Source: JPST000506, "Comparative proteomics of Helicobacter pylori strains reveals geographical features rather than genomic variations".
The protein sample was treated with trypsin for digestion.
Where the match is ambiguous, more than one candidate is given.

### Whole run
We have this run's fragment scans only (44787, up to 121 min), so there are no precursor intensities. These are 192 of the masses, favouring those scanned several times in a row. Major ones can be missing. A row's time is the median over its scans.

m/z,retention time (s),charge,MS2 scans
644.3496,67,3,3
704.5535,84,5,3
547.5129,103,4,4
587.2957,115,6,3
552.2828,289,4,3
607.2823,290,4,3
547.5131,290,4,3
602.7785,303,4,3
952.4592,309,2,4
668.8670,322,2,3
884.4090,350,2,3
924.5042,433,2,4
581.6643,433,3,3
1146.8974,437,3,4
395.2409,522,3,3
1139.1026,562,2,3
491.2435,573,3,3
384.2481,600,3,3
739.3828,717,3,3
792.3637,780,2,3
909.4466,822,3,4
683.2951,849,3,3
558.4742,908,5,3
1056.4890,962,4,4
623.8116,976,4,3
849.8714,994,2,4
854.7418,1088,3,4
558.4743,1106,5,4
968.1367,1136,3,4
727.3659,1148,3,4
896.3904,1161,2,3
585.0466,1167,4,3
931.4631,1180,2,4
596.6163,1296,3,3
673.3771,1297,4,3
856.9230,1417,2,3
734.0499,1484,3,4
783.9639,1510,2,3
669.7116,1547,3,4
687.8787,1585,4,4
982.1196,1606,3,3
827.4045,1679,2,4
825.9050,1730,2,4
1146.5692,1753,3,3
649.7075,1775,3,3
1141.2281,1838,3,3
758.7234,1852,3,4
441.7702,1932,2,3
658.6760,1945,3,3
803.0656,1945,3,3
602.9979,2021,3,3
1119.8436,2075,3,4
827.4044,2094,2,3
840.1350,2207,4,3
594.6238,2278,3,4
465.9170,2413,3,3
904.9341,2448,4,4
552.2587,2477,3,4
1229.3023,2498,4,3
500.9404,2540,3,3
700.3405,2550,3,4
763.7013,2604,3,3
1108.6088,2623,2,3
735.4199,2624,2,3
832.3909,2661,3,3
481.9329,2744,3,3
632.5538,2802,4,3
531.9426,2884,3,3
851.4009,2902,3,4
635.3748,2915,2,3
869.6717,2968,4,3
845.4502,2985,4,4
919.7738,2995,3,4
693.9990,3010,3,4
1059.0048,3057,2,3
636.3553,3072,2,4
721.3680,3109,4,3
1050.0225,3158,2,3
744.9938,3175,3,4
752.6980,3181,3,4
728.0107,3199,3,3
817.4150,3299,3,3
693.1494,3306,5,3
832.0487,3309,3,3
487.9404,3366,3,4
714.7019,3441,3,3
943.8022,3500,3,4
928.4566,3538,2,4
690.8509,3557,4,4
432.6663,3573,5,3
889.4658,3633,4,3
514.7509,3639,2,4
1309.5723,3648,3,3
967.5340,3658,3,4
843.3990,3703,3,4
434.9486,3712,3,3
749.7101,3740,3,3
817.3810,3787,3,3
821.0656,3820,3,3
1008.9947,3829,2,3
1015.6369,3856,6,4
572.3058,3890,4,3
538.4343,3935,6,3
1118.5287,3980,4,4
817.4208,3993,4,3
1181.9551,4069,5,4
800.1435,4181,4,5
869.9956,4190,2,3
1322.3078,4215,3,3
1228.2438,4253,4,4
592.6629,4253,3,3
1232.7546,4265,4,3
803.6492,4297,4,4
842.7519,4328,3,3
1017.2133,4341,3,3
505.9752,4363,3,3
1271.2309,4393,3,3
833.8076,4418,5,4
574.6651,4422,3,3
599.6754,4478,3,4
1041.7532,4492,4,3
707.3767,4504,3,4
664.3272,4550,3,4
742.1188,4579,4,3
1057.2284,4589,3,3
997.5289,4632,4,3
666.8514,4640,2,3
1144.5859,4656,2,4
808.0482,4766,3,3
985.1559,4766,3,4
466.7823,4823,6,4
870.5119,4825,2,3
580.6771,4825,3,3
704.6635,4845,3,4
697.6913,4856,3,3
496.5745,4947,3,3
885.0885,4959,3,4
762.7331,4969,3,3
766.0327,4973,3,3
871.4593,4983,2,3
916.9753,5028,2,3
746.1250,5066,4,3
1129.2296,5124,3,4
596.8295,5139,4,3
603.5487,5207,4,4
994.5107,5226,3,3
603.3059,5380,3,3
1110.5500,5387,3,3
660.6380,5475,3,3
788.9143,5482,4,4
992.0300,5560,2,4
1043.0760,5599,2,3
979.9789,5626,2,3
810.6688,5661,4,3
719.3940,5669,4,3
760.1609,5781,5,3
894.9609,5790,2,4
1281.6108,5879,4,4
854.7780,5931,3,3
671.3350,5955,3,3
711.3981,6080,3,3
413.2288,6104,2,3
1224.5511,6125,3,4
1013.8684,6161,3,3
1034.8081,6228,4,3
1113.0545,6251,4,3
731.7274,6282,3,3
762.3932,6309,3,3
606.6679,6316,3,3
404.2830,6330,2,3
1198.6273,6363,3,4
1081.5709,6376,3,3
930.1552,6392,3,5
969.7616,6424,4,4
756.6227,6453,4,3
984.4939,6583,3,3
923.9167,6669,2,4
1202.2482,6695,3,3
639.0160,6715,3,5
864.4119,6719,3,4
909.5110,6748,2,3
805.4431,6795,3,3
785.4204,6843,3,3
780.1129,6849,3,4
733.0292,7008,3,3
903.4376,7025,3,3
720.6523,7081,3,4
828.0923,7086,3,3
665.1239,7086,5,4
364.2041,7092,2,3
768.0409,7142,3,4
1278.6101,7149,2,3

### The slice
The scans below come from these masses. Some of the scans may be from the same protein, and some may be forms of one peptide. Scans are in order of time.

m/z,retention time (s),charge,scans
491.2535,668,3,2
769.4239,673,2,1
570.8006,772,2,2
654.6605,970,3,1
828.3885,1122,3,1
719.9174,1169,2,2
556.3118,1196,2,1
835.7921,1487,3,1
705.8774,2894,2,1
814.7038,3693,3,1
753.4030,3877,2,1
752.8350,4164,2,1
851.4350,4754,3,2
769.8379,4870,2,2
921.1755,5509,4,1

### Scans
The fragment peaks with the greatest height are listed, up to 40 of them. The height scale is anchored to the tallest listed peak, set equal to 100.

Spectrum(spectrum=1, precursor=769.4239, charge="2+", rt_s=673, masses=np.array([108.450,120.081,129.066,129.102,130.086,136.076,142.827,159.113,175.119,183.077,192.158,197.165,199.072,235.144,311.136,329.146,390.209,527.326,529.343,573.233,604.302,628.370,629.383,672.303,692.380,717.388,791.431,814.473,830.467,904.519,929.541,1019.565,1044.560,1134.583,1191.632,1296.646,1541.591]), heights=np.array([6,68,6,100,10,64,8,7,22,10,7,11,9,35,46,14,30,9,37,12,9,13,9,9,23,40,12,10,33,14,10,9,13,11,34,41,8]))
Assigned peaks: 175.119 (y1 +R) | 529.343 (y5) | 791.431 (y7 +FD) | 904.519 (y8 +L) | 1019.565 (y9 +D) | 1296.646 (y11 +YN) | 120.081 (Imm-F) | 136.076 (Imm-Y)
Peptide: KLYNDLFDGAIIR
Est. probability: 50%
Alternative assignments: KLYNDLFDGALIR (50%)
From: D-alanine--D-alanine ligase (ddl, P56191)

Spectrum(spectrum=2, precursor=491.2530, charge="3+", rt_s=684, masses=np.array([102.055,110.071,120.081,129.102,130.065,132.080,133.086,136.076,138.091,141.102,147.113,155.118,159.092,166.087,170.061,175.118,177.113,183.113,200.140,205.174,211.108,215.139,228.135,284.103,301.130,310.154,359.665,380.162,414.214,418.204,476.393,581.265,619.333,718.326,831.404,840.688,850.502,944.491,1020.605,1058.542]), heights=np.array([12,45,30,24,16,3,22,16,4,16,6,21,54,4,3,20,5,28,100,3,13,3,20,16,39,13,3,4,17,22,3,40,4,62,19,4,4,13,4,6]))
Assigned peaks: 175.118 (y1 +R) | 418.204 (y4 +GGE) | 581.265 (y5 +Y) | 718.326 (y6 +H) | 359.665 (y6^2+) | 831.404 (y7 +I) | 944.491 (y8 +L) | 1058.542 (y9 +N) | 228.135 (b2 +NL) | 414.214 (b3 +W) | 211.108 (b2-NH3) | 200.140 (a2) | 301.130 (int WN) | 102.055 (Imm-E) | 110.071 (Imm-H) | 136.076 (Imm-Y) | 159.092 (Imm-W)
Peptide: NLWNLIHYGGER
Est. probability: 99%
From: Toxin (F7218_05675, A0A7K1P1H8)

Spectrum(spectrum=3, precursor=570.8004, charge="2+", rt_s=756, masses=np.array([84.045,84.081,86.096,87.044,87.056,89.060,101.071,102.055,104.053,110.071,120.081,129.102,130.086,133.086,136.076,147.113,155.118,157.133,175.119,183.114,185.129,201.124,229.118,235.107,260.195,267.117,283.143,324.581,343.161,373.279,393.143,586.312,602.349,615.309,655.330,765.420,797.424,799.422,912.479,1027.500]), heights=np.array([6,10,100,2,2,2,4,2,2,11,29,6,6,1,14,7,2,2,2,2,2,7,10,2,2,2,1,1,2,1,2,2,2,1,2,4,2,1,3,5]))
Assigned peaks: 147.113 (y1 +K) | 260.195 (y2 +L) | 373.279 (y3 +L) | 602.349 (y5 +ND) | 765.420 (y6 +Y) | 912.479 (y7 +F) | 1027.500 (y8 +D) | 229.118 (b2 +ID) | 129.102 (y1-H2O) | 130.086 (y1-NH3) | 201.124 (a2) | 343.161 (int NDL) | 84.081 (Imm-K-NH3) | 86.096 (Imm-L/I) | 87.056 (Imm-N) | 120.081 (Imm-F) | 136.076 (Imm-Y)
Peptide: IDFYNDLLK
Est. probability: 99%
From: Carbon-nitrogen hydrolase (HPKE_09240, A0A7G1HN49)

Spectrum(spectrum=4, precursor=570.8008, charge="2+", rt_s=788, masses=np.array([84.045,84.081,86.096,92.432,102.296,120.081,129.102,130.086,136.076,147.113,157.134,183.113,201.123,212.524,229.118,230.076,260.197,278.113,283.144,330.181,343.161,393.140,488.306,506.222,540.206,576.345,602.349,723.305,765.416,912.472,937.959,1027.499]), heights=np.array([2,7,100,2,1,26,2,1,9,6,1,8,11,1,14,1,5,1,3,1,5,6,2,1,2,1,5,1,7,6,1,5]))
The same precursor as scan 3. The peaks in common include scan 3's b2, y1, y2, y5, y6, y7 and y8.
Assigned peaks: 147.113 (y1 +K) | 260.197 (y2 +L) | 488.306 (y4 +DL) | 602.349 (y5 +N) | 765.416 (y6 +Y) | 912.472 (y7 +F) | 1027.499 (y8 +D) | 229.118 (b2 +ID) | 129.102 (y1-H2O) | 130.086 (y1-NH3) | 201.123 (a2) | 230.076 (int ND) | 278.113 (int YN) | 343.161 (int NDL) | 393.140 (int YND) | 506.222 (int YNDL) | 540.206 (int DFYN) | 84.081 (Imm-K-NH3) | 86.096 (Imm-L/I) | 120.081 (Imm-F) | 136.076 (Imm-Y)
Peptide: IDFYNDLLK
Est. probability: 99%
From: Carbon-nitrogen hydrolase (HPKE_09240, A0A7G1HN49)

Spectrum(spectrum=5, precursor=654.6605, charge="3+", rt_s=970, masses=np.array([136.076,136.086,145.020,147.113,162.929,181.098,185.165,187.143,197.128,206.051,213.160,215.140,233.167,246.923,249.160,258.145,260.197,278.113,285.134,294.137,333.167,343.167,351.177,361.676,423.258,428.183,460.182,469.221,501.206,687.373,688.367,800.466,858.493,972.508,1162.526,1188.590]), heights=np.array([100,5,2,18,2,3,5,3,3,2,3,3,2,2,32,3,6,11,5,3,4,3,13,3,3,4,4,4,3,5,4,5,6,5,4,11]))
Assigned peaks: 147.113 (y1 +K) | 260.197 (y2 +I) | 423.258 (y3 +Y) | 687.373 (y5 +TY) | 800.466 (y6 +L) | 972.508 (y8 +N[+0.9840]G) | 1188.590 (y10 +TD) | 1162.526 (b10) | 249.160 (a2) | 187.143 (int LT-CO) | 197.128 (int LT-H2O) | 215.140 (int LT) | 278.113 (int YN) | 285.134 (int HF) | 351.177 (int NVH) | 428.183 (int TYY) | 136.076 (Imm-Y)
Peptide: IYNVHFTDN[+0.9840]GLTYYIK
Est. probability: 85%
From: a variant or close relative of Toxin (F7218_05675, A0A7K1P1H8)

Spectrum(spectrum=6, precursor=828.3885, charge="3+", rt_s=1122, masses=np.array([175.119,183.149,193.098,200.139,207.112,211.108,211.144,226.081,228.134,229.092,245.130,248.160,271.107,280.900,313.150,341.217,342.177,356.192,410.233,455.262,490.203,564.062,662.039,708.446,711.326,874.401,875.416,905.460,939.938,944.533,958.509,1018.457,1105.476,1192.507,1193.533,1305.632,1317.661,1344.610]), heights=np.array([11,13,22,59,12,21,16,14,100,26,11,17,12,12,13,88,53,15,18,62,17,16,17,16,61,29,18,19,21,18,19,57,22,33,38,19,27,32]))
Assigned peaks: 248.160 (y2 +TK) | 711.326 (y6) | 874.401 (y7 +Y) | 1018.457 (y9 +GS) | 228.134 (b2 +VQ) | 342.177 (b3 +N) | 455.262 (b4 +L) | 211.108 (b2-NH3) | 200.139 (a2) | 229.092 (int NN) | 341.217 (int NLI) | 356.192 (int QNL) | 490.203 (int FNNN)
Peptide: VQNLIFNNNSFNGGSYSFNDTK at M+3
Est. probability: 50%
Alternative assignments: VQNLIFNNNSFN[+0.9840]GGSYSFNDTK at M+2 (15%); VQNLIFNNN[+0.9840]SFNGGSYSFNDTK at M+2 (5%); VQNLIFN[+0.9840]NNSFNGGSYSFNDTK at M+2 (5%)
From: a variant or close relative of Toxin (F7218_05675, A0A7K1P1H8), if the peptide is right

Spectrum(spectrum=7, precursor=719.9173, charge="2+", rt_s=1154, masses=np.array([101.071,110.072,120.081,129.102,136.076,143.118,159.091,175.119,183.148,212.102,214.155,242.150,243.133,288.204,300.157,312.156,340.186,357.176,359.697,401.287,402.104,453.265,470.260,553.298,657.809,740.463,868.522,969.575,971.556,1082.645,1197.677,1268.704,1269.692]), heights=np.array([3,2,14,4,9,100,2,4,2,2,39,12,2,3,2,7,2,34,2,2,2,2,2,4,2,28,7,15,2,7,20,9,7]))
Assigned peaks: 175.119 (y1 +R) | 288.204 (y2 +I) | 401.287 (y3 +I) | 740.463 (y6 +PLE) | 868.522 (y7 +Q) | 969.575 (y8 +T) | 1082.645 (y9 +L) | 1197.677 (y10 +D) | 1268.704 (y11 +A) | 242.150 (b2 +[+57.0215]-IA) | 357.176 (b3 +D) | 470.260 (b4 +L) | 553.298 (b5-H2O) | 143.118 (a1) | 214.155 (a2) | 243.133 (int LE) | 300.157 (int ADL) | 340.186 (int PLE) | 101.071 (Imm-Q)
Peptide: [+57.0215]-IADLTQPLEIIR
Est. probability: 85%
From: Nickel-dependent hydrogenase large subunit (F7218_07490, A0A7K1P1Y1)

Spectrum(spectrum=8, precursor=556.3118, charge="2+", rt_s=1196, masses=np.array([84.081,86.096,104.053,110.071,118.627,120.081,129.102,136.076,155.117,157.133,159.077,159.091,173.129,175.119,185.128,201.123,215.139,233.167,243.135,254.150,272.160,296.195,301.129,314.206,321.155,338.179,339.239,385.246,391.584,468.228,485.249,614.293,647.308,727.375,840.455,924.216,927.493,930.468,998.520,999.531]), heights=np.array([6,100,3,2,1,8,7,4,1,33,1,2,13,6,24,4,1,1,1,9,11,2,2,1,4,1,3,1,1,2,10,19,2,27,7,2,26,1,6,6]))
Assigned peaks: 175.119 (y1 +R) | 338.179 (y2 +Y) | 485.249 (y3 +F) | 614.293 (y4 +E) | 727.375 (y5 +L) | 840.455 (y6 +L) | 927.493 (y7 +S) | 998.520 (y8 +A) | 185.128 (b2 +LA) | 272.160 (b3 +S) | 385.246 (b4 +L) | 321.155 (y2-NH3) | 468.228 (y3-NH3) | 254.150 (b3-H2O) | 157.133 (a2) | 159.077 (int AS) | 173.129 (int SL-CO) | 201.123 (int SL) | 215.139 (int LE-CO) | 243.135 (int LE) | 296.195 (int SLL-H2O) | 314.206 (int SLL) | 86.096 (Imm-L/I) | 120.081 (Imm-F) | 136.076 (Imm-Y) | 999.531 (y8 isotope)
Peptide: LASLLEFYR
Est. probability: 99%
From: D-alanine--D-alanine ligase (ddl, P56191)

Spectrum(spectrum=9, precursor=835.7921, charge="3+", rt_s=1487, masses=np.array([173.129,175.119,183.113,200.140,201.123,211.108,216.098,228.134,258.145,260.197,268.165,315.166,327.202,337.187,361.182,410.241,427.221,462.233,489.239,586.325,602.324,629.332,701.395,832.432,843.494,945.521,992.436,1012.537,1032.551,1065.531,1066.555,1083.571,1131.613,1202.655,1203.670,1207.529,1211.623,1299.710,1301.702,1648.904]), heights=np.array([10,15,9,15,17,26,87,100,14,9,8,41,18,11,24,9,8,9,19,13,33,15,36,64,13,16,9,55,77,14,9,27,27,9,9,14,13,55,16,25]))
Assigned peaks: 260.197 (y2 +IK) | 586.325 (y4 +YY) | 1012.537 (y8) | 1083.571 (y9 +A) | 1211.623 (y10 +Q) | 1648.904 (y14) | 1203.670 (y21^2+) | 228.134 (b2 +VQ) | 327.202 (b3 +V) | 1066.555 (y9-NH3) | 211.108 (b2-NH3) | 410.241 (b4-H2O) | 200.140 (a2) | 427.221 (int PSLE)
Peptide: VQVTVSDKPINIQAPSLEYYIK
Est. probability: 90%
From: a variant or close relative of Toxin (F7218_05675, A0A7K1P1H8)
Probable co-eluting peptide: SQVFSTAEDNQPAVSIMVLQGER [z=3] - 175.119 (y1) | 216.098 (b2) | 315.166 (b3) | 361.182 (y3) | 462.233 (b4) | 489.239 (y4) | 602.324 (y5) | 701.395 (y6) | 832.432 (y7) | 945.521 (y8) | 1032.551 (y9) | 1202.655 (y11) | 1207.529 (b11) | 1299.710 (y12)

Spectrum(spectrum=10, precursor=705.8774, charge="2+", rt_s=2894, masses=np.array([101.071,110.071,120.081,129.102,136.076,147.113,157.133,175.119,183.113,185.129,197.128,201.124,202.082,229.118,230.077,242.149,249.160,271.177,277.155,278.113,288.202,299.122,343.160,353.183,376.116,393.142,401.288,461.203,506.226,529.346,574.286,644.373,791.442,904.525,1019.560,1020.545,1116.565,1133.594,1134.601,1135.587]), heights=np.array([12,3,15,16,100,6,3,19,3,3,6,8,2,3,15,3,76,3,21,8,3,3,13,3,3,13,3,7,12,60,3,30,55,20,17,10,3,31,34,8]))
Assigned peaks: 175.119 (y1 +R) | 288.202 (y2 +I) | 401.288 (y3 +I) | 529.346 (y5 +GA) | 644.373 (y6 +D) | 791.442 (y7 +F) | 904.525 (y8 +L) | 1019.560 (y9 +D) | 1133.594 (y10 +N) | 277.155 (b2 +LY) | 506.226 (b4 +ND) | 271.177 (y2-NH3) | 1116.565 (y10-NH3) | 249.160 (a2) | 157.133 (int AI-CO) | 185.129 (int AI) | 201.124 (int DL-CO) | 202.082 (int ND-CO) | 229.118 (int DL) | 230.077 (int ND) | 242.149 (int GAI) | 278.113 (int YN) | 343.160 (int NDL) | 393.142 (int YND) | 120.081 (Imm-F) | 136.076 (Imm-Y) | 1134.601 (y10 isotope)
Peptide: LYNDLFDGAIIR at M+1
Est. probability: 50%
Alternative assignments: LYNDLFDGALIR at M+1 (50%)
From: D-alanine--D-alanine ligase (ddl, P56191)

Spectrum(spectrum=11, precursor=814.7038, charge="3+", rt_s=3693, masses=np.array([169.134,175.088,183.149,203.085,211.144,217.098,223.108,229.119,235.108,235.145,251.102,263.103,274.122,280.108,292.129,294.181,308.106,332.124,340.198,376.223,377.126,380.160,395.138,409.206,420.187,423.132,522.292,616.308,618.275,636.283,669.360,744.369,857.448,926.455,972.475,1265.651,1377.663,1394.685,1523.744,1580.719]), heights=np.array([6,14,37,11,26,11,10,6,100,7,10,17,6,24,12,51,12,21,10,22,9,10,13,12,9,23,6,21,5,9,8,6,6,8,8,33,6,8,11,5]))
Assigned peaks: 294.181 (y2 +FK) | 409.206 (y3 +D) | 522.292 (y4 +L) | 669.360 (y5 +F) | 926.455 (y7 +QE) | 1265.651 (y10 +PNK) | 1394.685 (y11 +E) | 1523.744 (y12 +E) | 263.103 (b2 +DF) | 423.132 (b3 +C[+57.0215]) | 1377.663 (y11-NH3) | 235.108 (a2) | 395.138 (a3) | 223.108 (int SY-CO) | 229.119 (int VE) | 251.102 (int SY) | 308.106 (int FC[+57.0215]) | 340.198 (int PNK) | 744.369 (int PNKQEF)
Peptide: DFC[+57.0215]FSYVEEPNKQEFLDFK
Est. probability: 99%
From: D-alanine--D-alanine ligase (ddl, P56191)

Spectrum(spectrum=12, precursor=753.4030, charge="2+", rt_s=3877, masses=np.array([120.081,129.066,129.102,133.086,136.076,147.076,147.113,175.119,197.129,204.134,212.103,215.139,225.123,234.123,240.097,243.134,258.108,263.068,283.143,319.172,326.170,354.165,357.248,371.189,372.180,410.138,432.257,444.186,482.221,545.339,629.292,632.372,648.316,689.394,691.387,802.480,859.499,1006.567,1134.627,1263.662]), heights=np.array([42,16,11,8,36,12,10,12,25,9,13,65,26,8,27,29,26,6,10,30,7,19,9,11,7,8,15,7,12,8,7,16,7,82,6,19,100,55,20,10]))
Assigned peaks: 175.119 (y1 +R) | 319.172 (y3 +GS) | 432.257 (y4 +L) | 545.339 (y5 +L) | 632.372 (y6 +S) | 689.394 (y7 +G) | 802.480 (y8 +L) | 859.499 (y9 +G) | 1006.567 (y10 +F) | 1134.627 (y11 +Q) | 1263.662 (y12 +E) | 243.134 (b2 +EL) | 372.180 (b3 +E) | 225.123 (b2-H2O) | 354.165 (b3-H2O) | 482.221 (b4-H2O) | 629.292 (b5-H2O) | 215.139 (a2) | 240.097 (int EQ-H2O) | 258.108 (int EQ) | 120.081 (Imm-F)
Peptide: ELEQFGLGSLLGSR
Est. probability: 99%
From: a variant or close relative of Toxin (F7218_05675, A0A7K1P1H8)

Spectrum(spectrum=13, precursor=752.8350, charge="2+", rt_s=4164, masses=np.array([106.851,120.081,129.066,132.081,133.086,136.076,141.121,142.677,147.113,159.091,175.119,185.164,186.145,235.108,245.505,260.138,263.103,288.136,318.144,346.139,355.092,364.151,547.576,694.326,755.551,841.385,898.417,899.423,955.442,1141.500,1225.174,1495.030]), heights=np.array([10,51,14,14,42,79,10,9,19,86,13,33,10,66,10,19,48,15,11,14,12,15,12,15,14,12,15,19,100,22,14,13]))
Assigned peaks: 175.119 (y1 +R) | 694.326 (y6) | 841.385 (y7 +F) | 898.417 (y8 +G) | 955.442 (y9 +G) | 263.103 (b2 +DF) | 364.151 (b3 +T) | 346.139 (b3-H2O) | 235.108 (a2) | 260.138 (int TW-CO) | 288.136 (int TW) | 120.081 (Imm-F) | 159.091 (Imm-W)
Peptide: DFTWGGFNFNSGR
Est. probability: 99%
From: Toxin (F7218_05675, A0A7K1P1H8)

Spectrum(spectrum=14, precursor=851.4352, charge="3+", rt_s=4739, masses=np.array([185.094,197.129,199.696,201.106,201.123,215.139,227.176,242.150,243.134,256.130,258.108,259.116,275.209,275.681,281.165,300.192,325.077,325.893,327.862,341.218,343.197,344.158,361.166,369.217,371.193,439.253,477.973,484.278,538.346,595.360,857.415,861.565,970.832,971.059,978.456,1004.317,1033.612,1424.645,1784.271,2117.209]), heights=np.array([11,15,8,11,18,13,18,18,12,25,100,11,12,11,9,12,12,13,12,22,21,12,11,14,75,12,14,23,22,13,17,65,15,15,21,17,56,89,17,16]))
Assigned peaks: 275.209 (y2 +KK) | 1424.645 (y12) | 258.108 (b3 +GAE) | 371.193 (b4 +I) | 484.278 (b5 +L) | 343.197 (a4) | 242.150 (int AIG) | 256.130 (int PSA) | 369.217 (int PSAI)
Peptide: GAEILIYPSAIGFLEEDSNEEKK
Est. probability: 90%
From: Carbon-nitrogen hydrolase (HPKE_09240, A0A7G1HN49)

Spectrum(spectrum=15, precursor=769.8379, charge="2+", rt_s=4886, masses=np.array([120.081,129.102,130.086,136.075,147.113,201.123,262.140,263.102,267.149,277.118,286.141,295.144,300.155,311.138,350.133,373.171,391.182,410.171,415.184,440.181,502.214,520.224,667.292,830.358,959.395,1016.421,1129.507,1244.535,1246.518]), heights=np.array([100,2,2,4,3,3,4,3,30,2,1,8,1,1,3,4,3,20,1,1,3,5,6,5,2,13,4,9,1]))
Assigned peaks: 147.113 (y1 +K) | 262.140 (y2 +D) | 391.182 (y3 +E) | 520.224 (y4 +E) | 667.292 (y5 +F) | 830.358 (y6 +Y) | 959.395 (y7 +E) | 1016.421 (y8 +G) | 1129.507 (y9 +L) | 1244.535 (y10 +D) | 295.144 (b2 +FF) | 410.171 (b3 +D) | 129.102 (y1-H2O) | 130.086 (y1-NH3) | 373.171 (y3-H2O) | 502.214 (y4-H2O) | 267.149 (a2) | 263.102 (int FD) | 277.118 (int FE) | 286.141 (int DLG) | 300.155 (int LGE) | 311.138 (int YF) | 350.133 (int GEY) | 415.184 (int DLGE) | 440.181 (int EYF) | 120.081 (Imm-F) | 136.075 (Imm-Y)
Peptide: FFDLGEYFEEDK
Est. probability: 99%
From: Carbon-nitrogen hydrolase (HPKE_09240, A0A7G1HN49)

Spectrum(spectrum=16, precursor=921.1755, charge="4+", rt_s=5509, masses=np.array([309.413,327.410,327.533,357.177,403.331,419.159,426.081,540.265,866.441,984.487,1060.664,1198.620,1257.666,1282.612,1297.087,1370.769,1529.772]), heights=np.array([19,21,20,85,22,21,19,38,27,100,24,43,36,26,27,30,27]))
Assigned peaks: 540.265 (y4) | 984.487 (y8) | 1198.620 (y10 +TI) | 1529.772 (y13 +TTE) | 419.159 (b4-H2O)
Peptide: ADYSFNN[+0.9840]GVHSWSFTNPLNTTETITETLHNNR
Est. probability: 35%
Alternative assignments: ADYSFNNGVHSWSFTNPLN[+0.9840]TTETITETLHNNR (10%); ADYSFNNGVHSWSFTN[+0.9840]PLNTTETITETLHNNR (5%); ADYSFN[+0.9840]NGVHSWSFTNPLNTTETITETLHNNR (5%)
From: Toxin (F7218_05675, A0A7K1P1H8), if the peptide is right

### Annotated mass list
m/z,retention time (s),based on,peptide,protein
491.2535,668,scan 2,NLWNLIHYGGER,Toxin (A0A7K1P1H8)
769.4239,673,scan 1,KLYNDLFDGAIIR (I or L uncertain),ddl
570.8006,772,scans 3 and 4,IDFYNDLLK,Carbon-nitrogen hydrolase (A0A7G1HN49)
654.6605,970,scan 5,IYNVHFTDN[+0.9840]GLTYYIK,a variant or close relative of Toxin (A0A7K1P1H8)
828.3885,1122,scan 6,VQNLIFNNNSFNGGSYSFNDTK at M+3 (only a guess),"a variant or close relative of Toxin (A0A7K1P1H8), if the peptide is right"
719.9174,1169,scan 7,[+57.0215]-IADLTQPLEIIR,Nickel-dependent hydrogenase large subunit (A0A7K1P1Y1)
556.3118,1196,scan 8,LASLLEFYR,ddl
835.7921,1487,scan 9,VQVTVSDKPINIQAPSLEYYIK,a variant or close relative of Toxin (A0A7K1P1H8)
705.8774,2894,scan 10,LYNDLFDGAIIR at M+1 (I or L uncertain),ddl
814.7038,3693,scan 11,DFC[+57.0215]FSYVEEPNKQEFLDFK,ddl
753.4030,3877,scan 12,ELEQFGLGSLLGSR,a variant or close relative of Toxin (A0A7K1P1H8)
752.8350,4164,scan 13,DFTWGGFNFNSGR,Toxin (A0A7K1P1H8)
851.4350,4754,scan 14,GAEILIYPSAIGFLEEDSNEEKK,Carbon-nitrogen hydrolase (A0A7G1HN49)
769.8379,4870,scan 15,FFDLGEYFEEDK,Carbon-nitrogen hydrolase (A0A7G1HN49)
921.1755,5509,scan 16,ADYSFNN[+0.9840]GVHSWSFTNPLNTTETITETLHNNR (only a guess),"Toxin (A0A7K1P1H8), if the peptide is right"

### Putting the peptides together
- Scans 1, 8, 10 and 11: 4 peptides of D-alanine--D-alanine ligase (ddl, P56191). These scans cover residues 105-113, 226-244 and 274-286 of its 347 residues.
- Scans 2, 5, 9, 12 and 13: 5 peptides of Toxin (F7218_05675, A0A7K1P1H8) or of its close relatives. Scans 6 and 16 may belong here too.
- Scans 3, 4, 14 and 15: 3 peptides of Carbon-nitrogen hydrolase (HPKE_09240, A0A7G1HN49). These scans cover residues 58-69, 168-190 and 281-289 of its 293 residues.